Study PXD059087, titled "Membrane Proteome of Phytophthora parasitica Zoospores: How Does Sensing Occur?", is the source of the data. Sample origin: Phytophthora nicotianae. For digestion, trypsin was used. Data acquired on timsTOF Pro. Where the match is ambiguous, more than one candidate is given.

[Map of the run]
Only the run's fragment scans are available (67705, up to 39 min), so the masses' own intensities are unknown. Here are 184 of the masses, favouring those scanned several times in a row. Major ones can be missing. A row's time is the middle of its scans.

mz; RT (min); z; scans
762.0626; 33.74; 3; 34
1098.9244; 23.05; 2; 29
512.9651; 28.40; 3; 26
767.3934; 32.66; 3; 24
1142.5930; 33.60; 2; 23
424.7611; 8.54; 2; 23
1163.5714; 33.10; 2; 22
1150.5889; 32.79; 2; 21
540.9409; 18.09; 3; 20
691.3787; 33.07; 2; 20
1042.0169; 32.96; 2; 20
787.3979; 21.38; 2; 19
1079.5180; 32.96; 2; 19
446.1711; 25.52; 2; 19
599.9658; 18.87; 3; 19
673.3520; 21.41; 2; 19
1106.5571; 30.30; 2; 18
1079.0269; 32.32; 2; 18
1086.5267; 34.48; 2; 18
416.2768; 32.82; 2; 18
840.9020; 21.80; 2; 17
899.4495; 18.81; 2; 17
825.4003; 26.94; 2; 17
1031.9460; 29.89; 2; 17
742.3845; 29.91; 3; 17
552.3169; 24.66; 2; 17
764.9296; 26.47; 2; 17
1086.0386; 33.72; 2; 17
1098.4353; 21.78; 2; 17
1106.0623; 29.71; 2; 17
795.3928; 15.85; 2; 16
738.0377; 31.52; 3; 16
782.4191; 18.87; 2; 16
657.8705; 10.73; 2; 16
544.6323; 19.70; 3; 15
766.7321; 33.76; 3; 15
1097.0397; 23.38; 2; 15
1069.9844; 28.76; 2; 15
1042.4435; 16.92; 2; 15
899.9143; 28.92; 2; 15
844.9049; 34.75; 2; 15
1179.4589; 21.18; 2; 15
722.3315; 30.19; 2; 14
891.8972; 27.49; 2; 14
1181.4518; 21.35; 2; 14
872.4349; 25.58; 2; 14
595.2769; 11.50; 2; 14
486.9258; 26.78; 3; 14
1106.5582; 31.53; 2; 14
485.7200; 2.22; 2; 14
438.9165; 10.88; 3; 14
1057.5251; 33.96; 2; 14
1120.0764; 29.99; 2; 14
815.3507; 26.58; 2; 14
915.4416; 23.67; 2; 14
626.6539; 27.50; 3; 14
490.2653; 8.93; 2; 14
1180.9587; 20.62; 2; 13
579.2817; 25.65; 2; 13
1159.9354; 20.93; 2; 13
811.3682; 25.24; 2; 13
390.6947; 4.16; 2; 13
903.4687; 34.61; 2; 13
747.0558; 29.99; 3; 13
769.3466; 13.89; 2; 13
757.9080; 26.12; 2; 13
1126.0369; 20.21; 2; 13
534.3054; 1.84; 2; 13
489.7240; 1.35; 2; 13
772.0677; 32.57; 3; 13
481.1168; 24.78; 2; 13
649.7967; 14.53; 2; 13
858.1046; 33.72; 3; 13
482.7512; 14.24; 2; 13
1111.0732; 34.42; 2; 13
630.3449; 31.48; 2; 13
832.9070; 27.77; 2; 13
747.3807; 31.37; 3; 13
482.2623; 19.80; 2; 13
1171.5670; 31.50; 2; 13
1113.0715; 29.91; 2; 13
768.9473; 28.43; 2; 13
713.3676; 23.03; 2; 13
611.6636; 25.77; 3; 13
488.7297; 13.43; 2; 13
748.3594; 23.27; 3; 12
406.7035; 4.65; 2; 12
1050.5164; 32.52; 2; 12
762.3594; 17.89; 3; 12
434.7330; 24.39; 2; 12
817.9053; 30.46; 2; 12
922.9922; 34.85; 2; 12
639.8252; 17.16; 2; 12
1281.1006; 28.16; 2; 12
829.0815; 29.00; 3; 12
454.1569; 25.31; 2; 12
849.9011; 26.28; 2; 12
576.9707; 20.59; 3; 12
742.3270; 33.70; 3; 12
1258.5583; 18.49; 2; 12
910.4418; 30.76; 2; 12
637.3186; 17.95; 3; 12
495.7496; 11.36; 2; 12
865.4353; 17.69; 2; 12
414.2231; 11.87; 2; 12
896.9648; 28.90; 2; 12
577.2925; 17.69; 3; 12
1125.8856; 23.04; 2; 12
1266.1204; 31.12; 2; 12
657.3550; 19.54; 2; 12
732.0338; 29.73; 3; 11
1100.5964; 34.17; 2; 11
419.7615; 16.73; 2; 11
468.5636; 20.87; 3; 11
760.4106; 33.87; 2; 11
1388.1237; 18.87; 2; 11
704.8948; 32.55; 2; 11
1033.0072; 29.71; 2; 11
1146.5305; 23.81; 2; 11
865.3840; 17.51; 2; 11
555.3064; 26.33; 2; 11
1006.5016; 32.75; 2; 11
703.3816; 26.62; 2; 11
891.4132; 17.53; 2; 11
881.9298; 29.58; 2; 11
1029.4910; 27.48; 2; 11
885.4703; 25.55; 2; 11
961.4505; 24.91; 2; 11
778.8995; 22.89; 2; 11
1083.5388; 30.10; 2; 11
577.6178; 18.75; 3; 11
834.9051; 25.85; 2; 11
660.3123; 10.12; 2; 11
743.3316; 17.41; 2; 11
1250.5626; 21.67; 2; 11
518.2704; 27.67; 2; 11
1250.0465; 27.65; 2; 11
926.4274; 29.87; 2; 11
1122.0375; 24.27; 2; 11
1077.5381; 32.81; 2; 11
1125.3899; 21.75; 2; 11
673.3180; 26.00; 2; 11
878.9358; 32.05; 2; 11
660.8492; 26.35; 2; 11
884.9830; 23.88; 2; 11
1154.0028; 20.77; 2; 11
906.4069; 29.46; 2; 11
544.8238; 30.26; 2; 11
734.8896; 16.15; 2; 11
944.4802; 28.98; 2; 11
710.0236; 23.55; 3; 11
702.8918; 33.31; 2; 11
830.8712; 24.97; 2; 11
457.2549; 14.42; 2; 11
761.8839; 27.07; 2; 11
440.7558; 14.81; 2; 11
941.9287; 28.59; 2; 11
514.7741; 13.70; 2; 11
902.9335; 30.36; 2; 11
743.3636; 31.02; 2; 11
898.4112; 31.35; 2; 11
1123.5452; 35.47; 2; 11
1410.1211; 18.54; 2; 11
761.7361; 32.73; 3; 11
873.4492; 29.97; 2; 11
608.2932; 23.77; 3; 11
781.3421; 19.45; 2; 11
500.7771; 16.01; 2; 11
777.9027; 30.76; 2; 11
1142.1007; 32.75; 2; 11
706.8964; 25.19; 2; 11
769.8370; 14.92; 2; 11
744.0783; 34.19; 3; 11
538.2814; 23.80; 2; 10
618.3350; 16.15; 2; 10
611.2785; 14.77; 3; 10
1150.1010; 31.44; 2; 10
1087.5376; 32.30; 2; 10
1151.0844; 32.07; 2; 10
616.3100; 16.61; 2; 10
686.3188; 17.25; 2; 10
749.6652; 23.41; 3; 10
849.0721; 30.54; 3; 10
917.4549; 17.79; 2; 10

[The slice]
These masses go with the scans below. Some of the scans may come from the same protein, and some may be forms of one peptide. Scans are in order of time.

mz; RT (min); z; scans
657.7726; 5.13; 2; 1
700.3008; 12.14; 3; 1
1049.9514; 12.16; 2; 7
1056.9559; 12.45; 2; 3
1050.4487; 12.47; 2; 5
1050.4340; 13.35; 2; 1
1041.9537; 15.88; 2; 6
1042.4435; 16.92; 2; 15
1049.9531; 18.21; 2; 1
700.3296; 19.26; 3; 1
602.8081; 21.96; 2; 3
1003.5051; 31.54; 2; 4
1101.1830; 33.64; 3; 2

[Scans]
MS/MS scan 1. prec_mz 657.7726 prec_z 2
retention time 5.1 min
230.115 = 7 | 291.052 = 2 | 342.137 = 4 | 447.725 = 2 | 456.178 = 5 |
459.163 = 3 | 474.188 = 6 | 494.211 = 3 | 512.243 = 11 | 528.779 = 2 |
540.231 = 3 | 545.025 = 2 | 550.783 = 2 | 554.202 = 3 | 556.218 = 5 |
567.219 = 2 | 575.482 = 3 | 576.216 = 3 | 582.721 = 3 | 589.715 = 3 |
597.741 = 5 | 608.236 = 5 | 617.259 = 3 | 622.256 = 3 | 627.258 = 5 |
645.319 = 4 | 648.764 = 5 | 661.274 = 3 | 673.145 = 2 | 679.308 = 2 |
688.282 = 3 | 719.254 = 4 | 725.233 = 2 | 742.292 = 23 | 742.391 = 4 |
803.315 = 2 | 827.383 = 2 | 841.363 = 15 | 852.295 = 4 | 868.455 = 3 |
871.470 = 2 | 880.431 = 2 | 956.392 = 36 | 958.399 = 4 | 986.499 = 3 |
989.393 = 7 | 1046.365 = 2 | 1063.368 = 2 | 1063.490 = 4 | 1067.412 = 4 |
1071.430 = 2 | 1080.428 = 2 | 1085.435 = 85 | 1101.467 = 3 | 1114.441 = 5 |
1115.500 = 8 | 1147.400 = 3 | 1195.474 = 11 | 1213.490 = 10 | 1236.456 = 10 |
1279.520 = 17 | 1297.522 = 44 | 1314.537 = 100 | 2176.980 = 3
Potential peptides:
  TQEDVDDYDSK, very high, 99%
Source protein: Uncharacterized protein (L914_16212, W2MLH1)
What each peak is: 230.115 -> b2+, 342.137 -> b3-NH3+, 456.178 -> b4-H2O+, 474.188 -> b4+, 512.243 -> y4+, 627.258 -> y5+, 648.764 -> parent-H2O++, 688.282 -> b6+, 742.292 -> y6+, 803.315 -> b7+, 841.363 -> y7+, 956.392 -> y8+, 1067.412 -> y9-H2O+, 1085.435 -> y9+, 1195.474 -> y10-H2O+, 1213.490 -> y10+, 1314.537 -> parent+

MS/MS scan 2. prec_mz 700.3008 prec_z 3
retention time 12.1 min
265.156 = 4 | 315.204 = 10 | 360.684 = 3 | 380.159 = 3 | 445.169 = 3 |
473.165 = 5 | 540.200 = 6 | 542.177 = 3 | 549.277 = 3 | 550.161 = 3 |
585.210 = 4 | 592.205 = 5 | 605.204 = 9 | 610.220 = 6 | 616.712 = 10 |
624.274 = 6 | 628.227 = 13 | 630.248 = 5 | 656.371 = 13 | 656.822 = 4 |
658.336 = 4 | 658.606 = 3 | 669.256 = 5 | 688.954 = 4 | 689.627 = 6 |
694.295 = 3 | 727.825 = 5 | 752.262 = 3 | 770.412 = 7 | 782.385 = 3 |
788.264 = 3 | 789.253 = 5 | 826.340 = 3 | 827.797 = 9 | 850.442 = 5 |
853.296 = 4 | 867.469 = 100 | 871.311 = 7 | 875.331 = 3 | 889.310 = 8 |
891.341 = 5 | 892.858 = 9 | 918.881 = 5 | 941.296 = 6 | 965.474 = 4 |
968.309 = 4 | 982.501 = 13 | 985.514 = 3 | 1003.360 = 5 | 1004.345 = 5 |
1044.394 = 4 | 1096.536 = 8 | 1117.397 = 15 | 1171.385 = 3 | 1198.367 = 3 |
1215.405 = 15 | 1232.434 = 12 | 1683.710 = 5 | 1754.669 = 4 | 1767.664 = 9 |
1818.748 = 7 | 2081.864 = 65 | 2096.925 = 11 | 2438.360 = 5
Potential peptides:
  TYDTM[Oxidation]C[Carbamidomethyl]TNNDPNNNLPAK, very high, 99%
Source protein: Uncharacterized protein (L914_16212, W2MLH1)
What each peak is: 315.204 -> y3+, 445.169 -> int. TNND, 610.220 -> b5-H2O+, 628.227 -> b5+, 656.371 -> y6+, 694.295 -> parent-H2O+++, 727.825 -> y13-NH3++, 770.412 -> y7+, 788.264 -> b6+, 850.442 -> y8-NH3+, 867.469 -> y8+, 871.311 -> b7-H2O+, 889.310 -> b7+, 965.474 -> y9-NH3+, 982.501 -> y9+, 1003.360 -> b8+, 1096.536 -> y10+, 1117.397 -> b9+, 1215.405 -> b10-NH3+, 1232.434 -> b10+, 1767.664 -> b15-NH3+

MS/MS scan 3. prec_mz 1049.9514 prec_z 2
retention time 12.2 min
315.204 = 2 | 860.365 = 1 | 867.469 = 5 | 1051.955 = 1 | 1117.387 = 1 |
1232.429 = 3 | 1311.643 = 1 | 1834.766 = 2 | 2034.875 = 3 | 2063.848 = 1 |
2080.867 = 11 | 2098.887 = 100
Same neutral mass as scan 2, at another charge and at about the same time. Recurring here: that scan's b9+, b10+, y3+ and y8+.
Potential peptides:
  TYDTM[Oxidation]C[Carbamidomethyl]TNNDPNNNLPAK, high, 90%
Source protein: Uncharacterized protein (L914_16212, W2MLH1)
What each peak is: 315.204 -> y3+, 860.365 -> y15++, 867.469 -> y8+, 1117.387 -> b9+, 1232.429 -> b10+, 1311.643 -> y12+, 1834.766 -> y16+, 2098.887 -> parent+

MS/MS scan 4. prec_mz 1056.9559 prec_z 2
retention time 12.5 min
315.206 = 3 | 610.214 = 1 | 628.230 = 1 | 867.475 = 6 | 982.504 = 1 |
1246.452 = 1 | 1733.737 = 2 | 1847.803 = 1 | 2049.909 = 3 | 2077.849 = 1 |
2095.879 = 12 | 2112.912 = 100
Potential peptides:
  TYDTM[Oxidation]C[Propionamide]TNNDPNNNLPAK, very low, 35%
  something else, moderate, 65%
Source protein: Uncharacterized protein (L914_16212, W2MLH1), if the peptide is right
What each peak is: 315.206 -> y3+, 610.214 -> b5-H2O+, 628.230 -> b5+, 867.475 -> y8+, 982.504 -> y9+, 1246.452 -> b10+, 1733.737 -> y15+, 2112.912 -> parent+

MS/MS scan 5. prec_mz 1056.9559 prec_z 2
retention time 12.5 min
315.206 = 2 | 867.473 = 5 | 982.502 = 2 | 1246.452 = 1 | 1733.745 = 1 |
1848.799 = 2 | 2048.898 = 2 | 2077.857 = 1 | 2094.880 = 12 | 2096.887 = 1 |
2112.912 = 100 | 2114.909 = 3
Potential peptides:
  TYDTM[Oxidation]C[Propionamide]TNNDPNNNLPAK, very low, 35%
  something else, moderate, 65%
Source protein: Uncharacterized protein (L914_16212, W2MLH1), if the peptide is right
What each peak is: 315.206 -> y3+, 867.473 -> y8+, 982.502 -> y9+, 1246.452 -> b10+, 1733.745 -> y15+, 1848.799 -> y16+, 2112.912 -> parent+

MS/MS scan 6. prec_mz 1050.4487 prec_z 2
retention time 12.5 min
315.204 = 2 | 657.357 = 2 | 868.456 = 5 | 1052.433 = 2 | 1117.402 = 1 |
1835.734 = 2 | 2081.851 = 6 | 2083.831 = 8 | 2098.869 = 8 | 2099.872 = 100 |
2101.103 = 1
Potential peptides:
  TYDTM[Oxidation]C[Carbamidomethyl]TNNDPNN[Deamidated]NLPAK, low, 45%
  TYDTM[Oxidation]C[Carbamidomethyl]TNNDPNNN[Deamidated]LPAK, low, 40%
  something else, very low, 15%
The peaks do not settle the modification site.
Source protein: Uncharacterized protein (L914_16212, W2MLH1)
What each peak is for the first candidate: 315.204 -> y3+, 657.357 -> y6+, 868.456 -> y8+, 1117.402 -> b9+, 1835.734 -> y16+, 2099.872 -> parent+

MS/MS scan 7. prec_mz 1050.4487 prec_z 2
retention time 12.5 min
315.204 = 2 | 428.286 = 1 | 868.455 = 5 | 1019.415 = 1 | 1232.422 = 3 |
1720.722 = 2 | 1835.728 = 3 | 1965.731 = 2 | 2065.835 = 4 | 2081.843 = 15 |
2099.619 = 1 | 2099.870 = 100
Potential peptides:
  TYDTM[Oxidation]C[Carbamidomethyl]TNNDPNNN[Deamidated]LPAK, very low, 35%
  TYDTM[Oxidation]C[Carbamidomethyl]TNNDPNN[Deamidated]NLPAK, very low, 25%
  TYDTM[Oxidation]C[Carbamidomethyl]TNNDPN[Deamidated]NNLPAK, very low, 25%
The peaks do not settle the modification site.
Source protein: Uncharacterized protein (L914_16212, W2MLH1)
What each peak is for the first candidate: 315.204 -> y3+, 428.286 -> y4+, 868.455 -> y8+, 1232.422 -> b10+, 1720.722 -> y15+, 1835.728 -> y16+, 2099.870 -> parent+

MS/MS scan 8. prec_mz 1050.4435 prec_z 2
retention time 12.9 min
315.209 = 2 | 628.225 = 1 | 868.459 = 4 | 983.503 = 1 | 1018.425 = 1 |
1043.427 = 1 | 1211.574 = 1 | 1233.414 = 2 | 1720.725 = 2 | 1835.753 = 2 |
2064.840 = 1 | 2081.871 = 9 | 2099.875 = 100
Potential peptides:
  TYDTM[Oxidation]C[Carbamidomethyl]TNNDPNN[Deamidated]NLPAK, very low, 25%
  TYDTM[Oxidation]C[Carbamidomethyl]TNNDPNNN[Deamidated]LPAK, very low, 25%
  TYDTM[Oxidation]C[Carbamidomethyl]TNNDPN[Deamidated]NNLPAK, very low, 20%
  TYDTM[Oxidation]C[Carbamidomethyl]TN[Deamidated]NDPNNNLPAK, very low, 10%
  something else, very low, 20%
The peaks do not settle the modification site.
Source protein: Uncharacterized protein (L914_16212, W2MLH1), if the peptide is right
What each peak is for the first candidate: 628.225 -> b5+, 868.459 -> y8+, 1211.574 -> y11+, 1720.725 -> y15+, 1835.753 -> y16+, 2099.875 -> parent+

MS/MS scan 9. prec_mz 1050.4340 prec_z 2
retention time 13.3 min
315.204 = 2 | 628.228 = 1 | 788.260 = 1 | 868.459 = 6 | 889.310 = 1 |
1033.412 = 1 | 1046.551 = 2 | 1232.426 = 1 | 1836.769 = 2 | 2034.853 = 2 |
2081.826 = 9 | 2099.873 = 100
Potential peptides:
  TYDTM[Oxidation]C[Carbamidomethyl]TNNDPNNN[Deamidated]LPAK, very low, 30%
  TYDTM[Oxidation]C[Carbamidomethyl]TNNDPNN[Deamidated]NLPAK, very low, 30%
  TYDTM[Oxidation]C[Carbamidomethyl]TNNDPN[Deamidated]NNLPAK, very low, 25%
The peaks do not settle the modification site.
Source protein: Uncharacterized protein (L914_16212, W2MLH1)
What each peak is for the first candidate: 315.204 -> y3+, 628.228 -> b5+, 788.260 -> b6+, 868.459 -> y8+, 889.310 -> b7+, 1232.426 -> b10+, 2099.873 -> parent+

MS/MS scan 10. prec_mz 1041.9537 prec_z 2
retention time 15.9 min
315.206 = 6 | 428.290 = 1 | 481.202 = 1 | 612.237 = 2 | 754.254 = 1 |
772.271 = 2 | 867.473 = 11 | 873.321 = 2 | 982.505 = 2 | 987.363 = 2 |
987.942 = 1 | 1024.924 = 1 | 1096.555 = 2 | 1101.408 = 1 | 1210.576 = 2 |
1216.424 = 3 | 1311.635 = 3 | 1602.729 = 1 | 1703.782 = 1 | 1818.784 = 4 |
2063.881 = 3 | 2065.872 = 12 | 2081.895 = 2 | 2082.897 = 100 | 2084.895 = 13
Relative to scan 2, the neutral mass is about 15.99 Da lighter. The peaks in common include that scan's y3+, y8+, y9+ and y10+. Shifted by that mass: that scan's b5+ to 612.237, b6+ to 772.271, b7+ to 873.321, b8+ to 987.363, b9+ to 1101.408.
Potential peptides:
  TYDTMC[Carbamidomethyl]TNNDPNNNLPAK, very high, 99%
Source protein: Uncharacterized protein (L914_16212, W2MLH1)
What each peak is: 315.206 -> y3+, 428.290 -> y4+, 481.202 -> b4+, 612.237 -> b5+, 754.254 -> b6-H2O+, 772.271 -> b6+, 867.473 -> y8+, 873.321 -> b7+, 982.505 -> y9+, 987.363 -> b8+, 1096.555 -> y10+, 1101.408 -> b9+, 1210.576 -> y11+, 1216.424 -> b10+, 1311.635 -> y12+, 1602.729 -> y14+, 1703.782 -> y15+, 1818.784 -> y16+, 2082.897 -> parent+

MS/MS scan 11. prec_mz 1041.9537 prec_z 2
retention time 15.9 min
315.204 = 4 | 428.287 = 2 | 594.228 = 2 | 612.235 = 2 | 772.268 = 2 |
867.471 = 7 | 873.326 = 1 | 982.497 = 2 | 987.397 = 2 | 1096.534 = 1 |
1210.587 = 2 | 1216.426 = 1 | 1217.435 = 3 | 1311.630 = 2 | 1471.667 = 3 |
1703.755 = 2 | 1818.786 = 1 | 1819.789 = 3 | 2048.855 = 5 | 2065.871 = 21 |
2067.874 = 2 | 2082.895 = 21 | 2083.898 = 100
Same precursor as scan 10 and at about the same time. Recurring here: scan 10's y4+, y8+, y9+, y10+, y11+, y12+, y15+ and y16+.
Potential peptides:
  TYDTMC[Carbamidomethyl]TNNDPNNNLPAK, very high, 99%
Source protein: Uncharacterized protein (L914_16212, W2MLH1)
What each peak is: 315.204 -> y3+, 428.287 -> y4+, 594.228 -> b5-H2O+, 612.235 -> b5+, 772.268 -> b6+, 867.471 -> y8+, 982.497 -> y9+, 1096.534 -> y10+, 1210.587 -> y11+, 1216.426 -> b10+, 1311.630 -> y12+, 1471.667 -> y13+, 1703.755 -> y15+, 1818.786 -> y16+, 1819.789 -> y16+ isotope, 2082.895 -> parent+

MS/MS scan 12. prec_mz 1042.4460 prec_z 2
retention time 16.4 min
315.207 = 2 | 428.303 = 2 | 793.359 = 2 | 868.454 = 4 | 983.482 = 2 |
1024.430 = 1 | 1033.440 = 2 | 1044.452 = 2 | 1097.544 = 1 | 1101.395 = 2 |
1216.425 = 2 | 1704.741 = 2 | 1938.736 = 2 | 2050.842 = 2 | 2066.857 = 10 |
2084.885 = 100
Potential peptides:
  TYDTMC[Carbamidomethyl]TNNDPNN[Deamidated]NLPAK, very low, 30%
  TYDTMC[Carbamidomethyl]TNNDPNNN[Deamidated]LPAK, very low, 30%
  TYDTMC[Carbamidomethyl]TNNDPN[Deamidated]NNLPAK, very low, 25%
The peaks do not settle the modification site.
Source protein: Uncharacterized protein (L914_16212, W2MLH1)
What each peak is for the first candidate: 315.207 -> y3+, 868.454 -> y8+, 983.482 -> y9+, 1033.440 -> parent-H2O++, 1097.544 -> y10+, 1101.395 -> b9+, 1216.425 -> b10+, 1704.741 -> y15+

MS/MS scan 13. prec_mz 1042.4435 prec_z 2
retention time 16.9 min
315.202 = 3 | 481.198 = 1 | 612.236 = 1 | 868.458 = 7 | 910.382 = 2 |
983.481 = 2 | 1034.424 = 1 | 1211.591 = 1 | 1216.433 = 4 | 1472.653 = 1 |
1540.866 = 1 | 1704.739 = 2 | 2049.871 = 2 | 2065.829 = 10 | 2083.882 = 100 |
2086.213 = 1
Potential peptides:
  TYDTMC[Carbamidomethyl]TNNDPNN[Deamidated]NLPAK, very low, 30%
  TYDTMC[Carbamidomethyl]TNNDPNNN[Deamidated]LPAK, very low, 30%
  TYDTMC[Carbamidomethyl]TNNDPN[Deamidated]NNLPAK, very low, 25%
The peaks do not settle the modification site.
Source protein: Uncharacterized protein (L914_16212, W2MLH1)
What each peak is for the first candidate: 315.202 -> y3+, 481.198 -> b4+, 612.236 -> b5+, 868.458 -> y8+, 910.382 -> y16++, 983.481 -> y9+, 1216.433 -> b10+, 1472.653 -> y13+, 1704.739 -> y15+, 2083.882 -> parent+

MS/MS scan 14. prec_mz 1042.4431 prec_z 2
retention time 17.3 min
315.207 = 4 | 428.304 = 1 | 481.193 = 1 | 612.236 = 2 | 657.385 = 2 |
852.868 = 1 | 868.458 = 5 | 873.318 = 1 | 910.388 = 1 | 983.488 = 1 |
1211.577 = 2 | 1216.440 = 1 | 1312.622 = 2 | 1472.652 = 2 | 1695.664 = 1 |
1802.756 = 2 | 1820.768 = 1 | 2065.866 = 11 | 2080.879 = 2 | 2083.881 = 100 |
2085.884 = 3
Potential peptides:
  TYDTMC[Carbamidomethyl]TNNDPNN[Deamidated]NLPAK, very low, 35%
  TYDTMC[Carbamidomethyl]TNNDPNNN[Deamidated]LPAK, very low, 35%
  TYDTMC[Carbamidomethyl]TNNDPN[Deamidated]NNLPAK, very low, 30%
The peaks do not settle the modification site.
Source protein: Uncharacterized protein (L914_16212, W2MLH1)
What each peak is for the first candidate: 315.207 -> y3+, 481.193 -> b4+, 612.236 -> b5+, 852.868 -> y15++, 868.458 -> y8+, 873.318 -> b7+, 910.388 -> y16++, 983.488 -> y9+, 1211.577 -> y11+, 1216.440 -> b10+, 1312.622 -> y12+, 1472.652 -> y13+, 1802.756 -> y16-NH3+, 2083.881 -> parent+

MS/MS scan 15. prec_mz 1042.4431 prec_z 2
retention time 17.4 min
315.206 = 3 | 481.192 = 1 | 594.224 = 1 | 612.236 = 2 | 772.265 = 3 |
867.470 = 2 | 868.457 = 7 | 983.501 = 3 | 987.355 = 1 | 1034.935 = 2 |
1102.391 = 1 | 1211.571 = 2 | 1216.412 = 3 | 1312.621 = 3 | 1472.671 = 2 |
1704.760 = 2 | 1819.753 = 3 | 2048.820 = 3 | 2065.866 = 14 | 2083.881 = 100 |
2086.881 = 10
Potential peptides:
  TYDTMC[Carbamidomethyl]TNNDPNN[Deamidated]NLPAK, very low, 30%
  TYDTMC[Carbamidomethyl]TNNDPNNN[Deamidated]LPAK, very low, 30%
  TYDTMC[Carbamidomethyl]TNNDPN[Deamidated]NNLPAK, very low, 30%
  TYDTMC[Carbamidomethyl]TNN[Deamidated]DPNNNLPAK, very low, 5%
The peaks do not settle the modification site.
Source protein: Uncharacterized protein (L914_16212, W2MLH1)
What each peak is for the first candidate: 315.206 -> y3+, 481.192 -> b4+, 594.224 -> b5-H2O+, 612.236 -> b5+, 772.265 -> b6+, 868.457 -> y8+, 987.355 -> b8+, 1211.571 -> y11+, 1216.412 -> b10+, 1312.621 -> y12+, 1472.671 -> y13+, 1704.760 -> y15+, 1819.753 -> y16+, 2083.881 -> parent+

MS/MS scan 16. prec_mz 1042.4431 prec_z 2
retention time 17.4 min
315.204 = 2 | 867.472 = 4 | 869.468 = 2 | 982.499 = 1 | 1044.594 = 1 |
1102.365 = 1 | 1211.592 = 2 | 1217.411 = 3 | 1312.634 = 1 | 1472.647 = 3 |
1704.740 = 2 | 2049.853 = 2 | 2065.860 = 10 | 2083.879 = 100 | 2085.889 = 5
Potential peptides:
  TYDTMC[Carbamidomethyl]TNN[Deamidated]DPNNNLPAK, low, 45%
  TYDTMC[Carbamidomethyl]TN[Deamidated]NDPNNNLPAK, low, 40%
The peaks do not settle the modification site.
Source protein: Uncharacterized protein (L914_16212, W2MLH1)
What each peak is for the first candidate: 315.204 -> y3+, 867.472 -> y8+, 982.499 -> y9+, 1217.411 -> b10+, 1472.647 -> y13+, 1704.740 -> y15+, 2083.879 -> parent+

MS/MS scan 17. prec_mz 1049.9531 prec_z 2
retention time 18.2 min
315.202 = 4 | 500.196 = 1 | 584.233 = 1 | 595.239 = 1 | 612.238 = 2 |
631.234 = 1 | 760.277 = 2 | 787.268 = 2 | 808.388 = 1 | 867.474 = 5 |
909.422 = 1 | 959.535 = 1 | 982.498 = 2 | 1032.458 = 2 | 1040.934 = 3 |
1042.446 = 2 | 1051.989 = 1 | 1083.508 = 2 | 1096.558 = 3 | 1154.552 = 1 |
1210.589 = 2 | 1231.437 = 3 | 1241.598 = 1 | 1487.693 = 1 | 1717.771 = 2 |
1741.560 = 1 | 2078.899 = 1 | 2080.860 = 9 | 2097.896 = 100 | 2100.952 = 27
Same neutral mass as scan 2, at another charge, but 6 min later. Shared peaks include that scan's y3+, y8+, y9+ and y10+.
Potential peptides:
  TYDTM[Oxidation]C[Carbamidomethyl]TNNDPNNNLPAK, high, 90%
Source protein: Uncharacterized protein (L914_16212, W2MLH1)
What each peak is: 315.202 -> y3+, 867.474 -> y8+, 982.498 -> y9+, 1040.934 -> parent-H2O++, 1096.558 -> y10+, 1210.589 -> y11+

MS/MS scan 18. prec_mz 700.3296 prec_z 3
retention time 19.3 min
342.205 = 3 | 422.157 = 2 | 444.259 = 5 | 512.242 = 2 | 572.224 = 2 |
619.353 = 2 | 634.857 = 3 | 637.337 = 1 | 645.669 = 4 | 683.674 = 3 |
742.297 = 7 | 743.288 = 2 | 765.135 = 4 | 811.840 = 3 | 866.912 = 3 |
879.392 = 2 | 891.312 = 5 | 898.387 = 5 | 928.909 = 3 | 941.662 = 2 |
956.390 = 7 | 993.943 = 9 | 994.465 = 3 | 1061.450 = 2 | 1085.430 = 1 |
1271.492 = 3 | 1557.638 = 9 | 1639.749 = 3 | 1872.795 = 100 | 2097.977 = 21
Compared with scan 1, this peptide measures about 784.44 Da heavier. Recurring here: that scan's y4+, y6+, y8+ and y9+.
Potential peptides:
  LIDTVDKTQEDVDDYDSK, high, 90%
Source protein: Uncharacterized protein (L914_16212, W2MLH1)
What each peak is: 342.205 -> b3+, 512.242 -> y4+, 742.297 -> y6+, 866.912 -> b15-H2O++, 879.392 -> y15++, 956.390 -> y8+, 1085.430 -> y9+, 1557.638 -> y13+, 1872.795 -> y16+

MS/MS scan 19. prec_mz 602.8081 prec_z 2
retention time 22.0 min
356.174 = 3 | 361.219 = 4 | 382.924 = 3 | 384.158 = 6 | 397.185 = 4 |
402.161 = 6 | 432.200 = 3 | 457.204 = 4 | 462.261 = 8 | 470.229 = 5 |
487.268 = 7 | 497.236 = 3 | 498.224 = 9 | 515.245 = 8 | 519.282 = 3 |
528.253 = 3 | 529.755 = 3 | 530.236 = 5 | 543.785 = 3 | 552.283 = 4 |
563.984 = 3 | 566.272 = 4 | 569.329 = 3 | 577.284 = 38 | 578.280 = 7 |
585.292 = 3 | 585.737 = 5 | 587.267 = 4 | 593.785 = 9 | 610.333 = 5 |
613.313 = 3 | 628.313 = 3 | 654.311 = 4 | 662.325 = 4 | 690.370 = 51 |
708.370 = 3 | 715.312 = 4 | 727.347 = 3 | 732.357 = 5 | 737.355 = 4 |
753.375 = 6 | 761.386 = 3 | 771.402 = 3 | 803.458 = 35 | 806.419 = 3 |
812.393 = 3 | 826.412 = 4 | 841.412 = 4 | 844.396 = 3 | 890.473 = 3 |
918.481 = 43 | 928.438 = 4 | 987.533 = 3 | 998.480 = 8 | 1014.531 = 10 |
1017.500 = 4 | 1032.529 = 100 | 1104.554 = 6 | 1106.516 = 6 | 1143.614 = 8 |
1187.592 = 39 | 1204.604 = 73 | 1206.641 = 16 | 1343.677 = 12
Potential peptides:
  TANDLIDTVDK, very high, 99%
Source protein: Uncharacterized protein (L914_16212, W2MLH1)
What each peak is: 384.158 -> b4-H2O+, 402.161 -> b4+, 462.261 -> y4+, 497.236 -> b5-H2O+, 498.224 -> b5-NH3+, 515.245 -> b5+, 552.283 -> y10++, 577.284 -> y5+, 690.370 -> y6+, 803.458 -> y7+, 844.396 -> b8+, 918.481 -> y8+, 1032.529 -> y9+, 1204.604 -> parent+

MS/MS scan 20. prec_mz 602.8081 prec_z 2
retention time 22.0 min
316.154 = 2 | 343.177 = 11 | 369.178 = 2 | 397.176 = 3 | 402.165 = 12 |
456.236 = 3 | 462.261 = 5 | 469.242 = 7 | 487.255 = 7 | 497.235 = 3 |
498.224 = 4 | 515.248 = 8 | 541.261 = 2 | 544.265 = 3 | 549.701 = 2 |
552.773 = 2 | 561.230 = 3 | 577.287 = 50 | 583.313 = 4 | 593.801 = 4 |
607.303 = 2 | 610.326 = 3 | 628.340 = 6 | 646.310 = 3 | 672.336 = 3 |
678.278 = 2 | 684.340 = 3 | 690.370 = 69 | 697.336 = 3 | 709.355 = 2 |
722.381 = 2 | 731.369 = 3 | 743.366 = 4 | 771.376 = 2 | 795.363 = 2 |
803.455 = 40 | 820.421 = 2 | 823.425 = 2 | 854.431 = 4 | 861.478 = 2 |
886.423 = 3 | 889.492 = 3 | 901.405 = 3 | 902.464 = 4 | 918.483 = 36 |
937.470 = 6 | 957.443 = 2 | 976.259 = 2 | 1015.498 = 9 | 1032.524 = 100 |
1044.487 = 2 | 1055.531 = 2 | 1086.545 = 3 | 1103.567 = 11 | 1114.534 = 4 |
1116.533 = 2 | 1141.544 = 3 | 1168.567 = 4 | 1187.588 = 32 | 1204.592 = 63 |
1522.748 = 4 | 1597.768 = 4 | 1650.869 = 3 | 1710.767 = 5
Same precursor as scan 19 and at about the same time. Shared peaks include that scan's b4+, b5+, y4+, y5+, y6+, y7+, y8+ and y9+.
Potential peptides:
  TANDLIDTVDK, very high, 99%
Source protein: Uncharacterized protein (L914_16212, W2MLH1)
What each peak is: 316.154 -> int. DTV, 402.165 -> b4+, 462.261 -> y4+, 487.255 -> a5+, 497.235 -> b5-H2O+, 498.224 -> b5-NH3+, 515.248 -> b5+, 577.287 -> y5+, 593.801 -> parent-H2O++, 610.326 -> b6-H2O+, 628.340 -> b6+, 690.370 -> y6+, 743.366 -> b7+, 803.455 -> y7+, 918.483 -> y8+, 1015.498 -> y9-NH3+, 1032.524 -> y9+, 1086.545 -> y10-NH3+, 1103.567 -> y10+

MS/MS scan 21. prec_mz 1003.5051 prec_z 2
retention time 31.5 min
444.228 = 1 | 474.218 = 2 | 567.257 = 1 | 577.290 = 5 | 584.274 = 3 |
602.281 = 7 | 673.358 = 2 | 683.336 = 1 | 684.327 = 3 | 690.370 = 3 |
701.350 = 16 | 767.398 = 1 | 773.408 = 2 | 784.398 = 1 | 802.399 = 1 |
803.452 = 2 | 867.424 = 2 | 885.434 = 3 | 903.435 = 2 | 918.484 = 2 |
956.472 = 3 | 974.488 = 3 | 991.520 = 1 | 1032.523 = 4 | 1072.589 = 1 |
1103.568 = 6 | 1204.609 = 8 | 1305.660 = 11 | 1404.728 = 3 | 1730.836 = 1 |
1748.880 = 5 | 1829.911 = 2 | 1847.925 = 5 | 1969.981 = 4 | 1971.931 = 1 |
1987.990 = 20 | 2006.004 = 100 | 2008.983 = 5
Compared with scan 19, the neutral mass is about 801.39 Da heavier. Shared peaks include that scan's y5+, y6+, y7+, y8+ and y9+.
Potential peptides:
  SAVDTQVTTANDLIDTVDK, very high, 99%
Source protein: Uncharacterized protein (L914_16212, W2MLH1)
What each peak is: 474.218 -> b5+, 577.290 -> y5+, 584.274 -> b6-H2O+, 602.281 -> b6+, 673.358 -> a7+, 683.336 -> b7-H2O+, 684.327 -> b7-NH3+, 690.370 -> y6+, 701.350 -> b7+, 784.398 -> b8-H2O+, 802.399 -> b8+, 803.452 -> y7+, 885.434 -> b9-H2O+, 903.435 -> b9+, 918.484 -> y8+, 956.472 -> b10-H2O+, 974.488 -> b10+, 1032.523 -> y9+, 1103.568 -> y10+, 1204.609 -> y11+, 1305.660 -> y12+, 1404.728 -> y13+, 1730.836 -> y16-H2O+, 1748.880 -> y16+, 1829.911 -> y17-H2O+, 1847.925 -> y17+, 2006.004 -> parent+

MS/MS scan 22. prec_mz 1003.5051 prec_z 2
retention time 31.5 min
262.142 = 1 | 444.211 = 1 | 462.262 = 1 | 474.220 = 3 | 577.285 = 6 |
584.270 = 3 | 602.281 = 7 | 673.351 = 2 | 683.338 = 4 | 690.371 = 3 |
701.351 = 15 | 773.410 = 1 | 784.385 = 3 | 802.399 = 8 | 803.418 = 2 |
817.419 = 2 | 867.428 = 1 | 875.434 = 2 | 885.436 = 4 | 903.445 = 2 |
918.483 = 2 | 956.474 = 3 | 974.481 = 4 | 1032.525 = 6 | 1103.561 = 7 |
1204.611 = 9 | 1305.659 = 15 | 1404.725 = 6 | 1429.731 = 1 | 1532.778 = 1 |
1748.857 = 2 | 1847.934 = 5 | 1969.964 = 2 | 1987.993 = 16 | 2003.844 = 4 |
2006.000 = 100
The same precursor as scan 21 and at about the same time. Shared peaks include that scan's y8+, y9+, y10+, y11+, y12+, y13+, y16+ and y17+.
Potential peptides:
  SAVDTQVTTANDLIDTVDK, very high, 99%
Source protein: Uncharacterized protein (L914_16212, W2MLH1)
What each peak is: 262.142 -> y2+, 444.211 -> int. VDTQ, 462.262 -> y4+, 474.220 -> b5+, 577.285 -> y5+, 584.270 -> b6-H2O+, 602.281 -> b6+, 673.351 -> y6-NH3+, 683.338 -> b7-H2O+, 690.371 -> y6+, 701.351 -> b7+, 784.385 -> b8-H2O+, 802.399 -> b8+, 817.419 -> y15++, 885.436 -> b9-H2O+, 903.445 -> b9+, 918.483 -> y8+, 956.474 -> b10-H2O+, 974.481 -> b10+, 1032.525 -> y9+, 1103.561 -> y10+, 1204.611 -> y11+, 1305.659 -> y12+, 1404.725 -> y13+, 1429.731 -> b14+, 1532.778 -> y14+, 1748.857 -> y16+, 1847.934 -> y17+, 2006.000 -> parent+

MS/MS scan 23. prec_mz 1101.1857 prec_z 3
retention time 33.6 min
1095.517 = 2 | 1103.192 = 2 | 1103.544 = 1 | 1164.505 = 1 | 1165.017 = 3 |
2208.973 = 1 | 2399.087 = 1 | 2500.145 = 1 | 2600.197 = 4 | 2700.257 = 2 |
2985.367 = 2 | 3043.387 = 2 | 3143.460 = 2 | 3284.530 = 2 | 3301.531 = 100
Compared with scan 21, this peptide measures about 1295.54 Da heavier. Moved by the same mass: that scan's y10+ to 2399.087 (y21+ here), y11+ to 2500.145 (y22+ here), y13+ to 2700.257 (y24+ here), y17+ to 3143.460 (y28+ here).
Potential peptides:
  SAVDTQVTTANDLIDTVDKTQEDVDDYDSK, low, 60%
  something else, low, 40%
Source protein: Uncharacterized protein (L914_16212, W2MLH1), if the peptide is right
What each peak is: 2399.087 -> y21+, 2500.145 -> y22+, 2700.257 -> y24+, 3143.460 -> y28+, 3301.531 -> parent+

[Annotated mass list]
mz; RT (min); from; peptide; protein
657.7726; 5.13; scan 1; TQEDVDDYDSK; Uncharacterized protein (W2MLH1)
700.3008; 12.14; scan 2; TYDTM[Oxidation]C[Carbamidomethyl]TNNDPNNNLPAK; Uncharacterized protein (W2MLH1)
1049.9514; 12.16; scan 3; TYDTM[Oxidation]C[Carbamidomethyl]TNNDPNNNLPAK; Uncharacterized protein (W2MLH1)
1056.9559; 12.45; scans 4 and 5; TYDTM[Oxidation]C[Propionamide]TNNDPNNNLPAK (only a guess); Uncharacterized protein (W2MLH1), if the peptide is right
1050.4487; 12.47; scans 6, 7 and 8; TYDTM[Oxidation]C[Carbamidomethyl]TNNDPNN[Deamidated]NLPAK (site uncertain); Uncharacterized protein (W2MLH1)
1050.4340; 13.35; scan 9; TYDTM[Oxidation]C[Carbamidomethyl]TNNDPNNN[Deamidated]LPAK (site uncertain); Uncharacterized protein (W2MLH1)
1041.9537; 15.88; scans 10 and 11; TYDTMC[Carbamidomethyl]TNNDPNNNLPAK; Uncharacterized protein (W2MLH1)
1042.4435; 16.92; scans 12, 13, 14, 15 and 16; TYDTMC[Carbamidomethyl]TNN[Deamidated]DPNNNLPAK (site uncertain); Uncharacterized protein (W2MLH1)
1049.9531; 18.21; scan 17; TYDTM[Oxidation]C[Carbamidomethyl]TNNDPNNNLPAK; Uncharacterized protein (W2MLH1)
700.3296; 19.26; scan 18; LIDTVDKTQEDVDDYDSK; Uncharacterized protein (W2MLH1)
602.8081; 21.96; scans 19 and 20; TANDLIDTVDK; Uncharacterized protein (W2MLH1)
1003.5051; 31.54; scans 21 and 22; SAVDTQVTTANDLIDTVDK; Uncharacterized protein (W2MLH1)
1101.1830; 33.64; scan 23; SAVDTQVTTANDLIDTVDKTQEDVDDYDSK (uncertain); Uncharacterized protein (W2MLH1), if the peptide is right

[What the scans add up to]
- Scans 1, 2, 3, 6, 7, 9, 10, 11, 12, 13, 14, 15, 16, 17, 18, 19, 20, 21 and 22: 5 peptides of Uncharacterized protein (L914_16212, W2MLH1). These scans cover residues 433-462 and 680-697 of its 854 residues. Scans 4, 5, 8 and 23 may belong here too.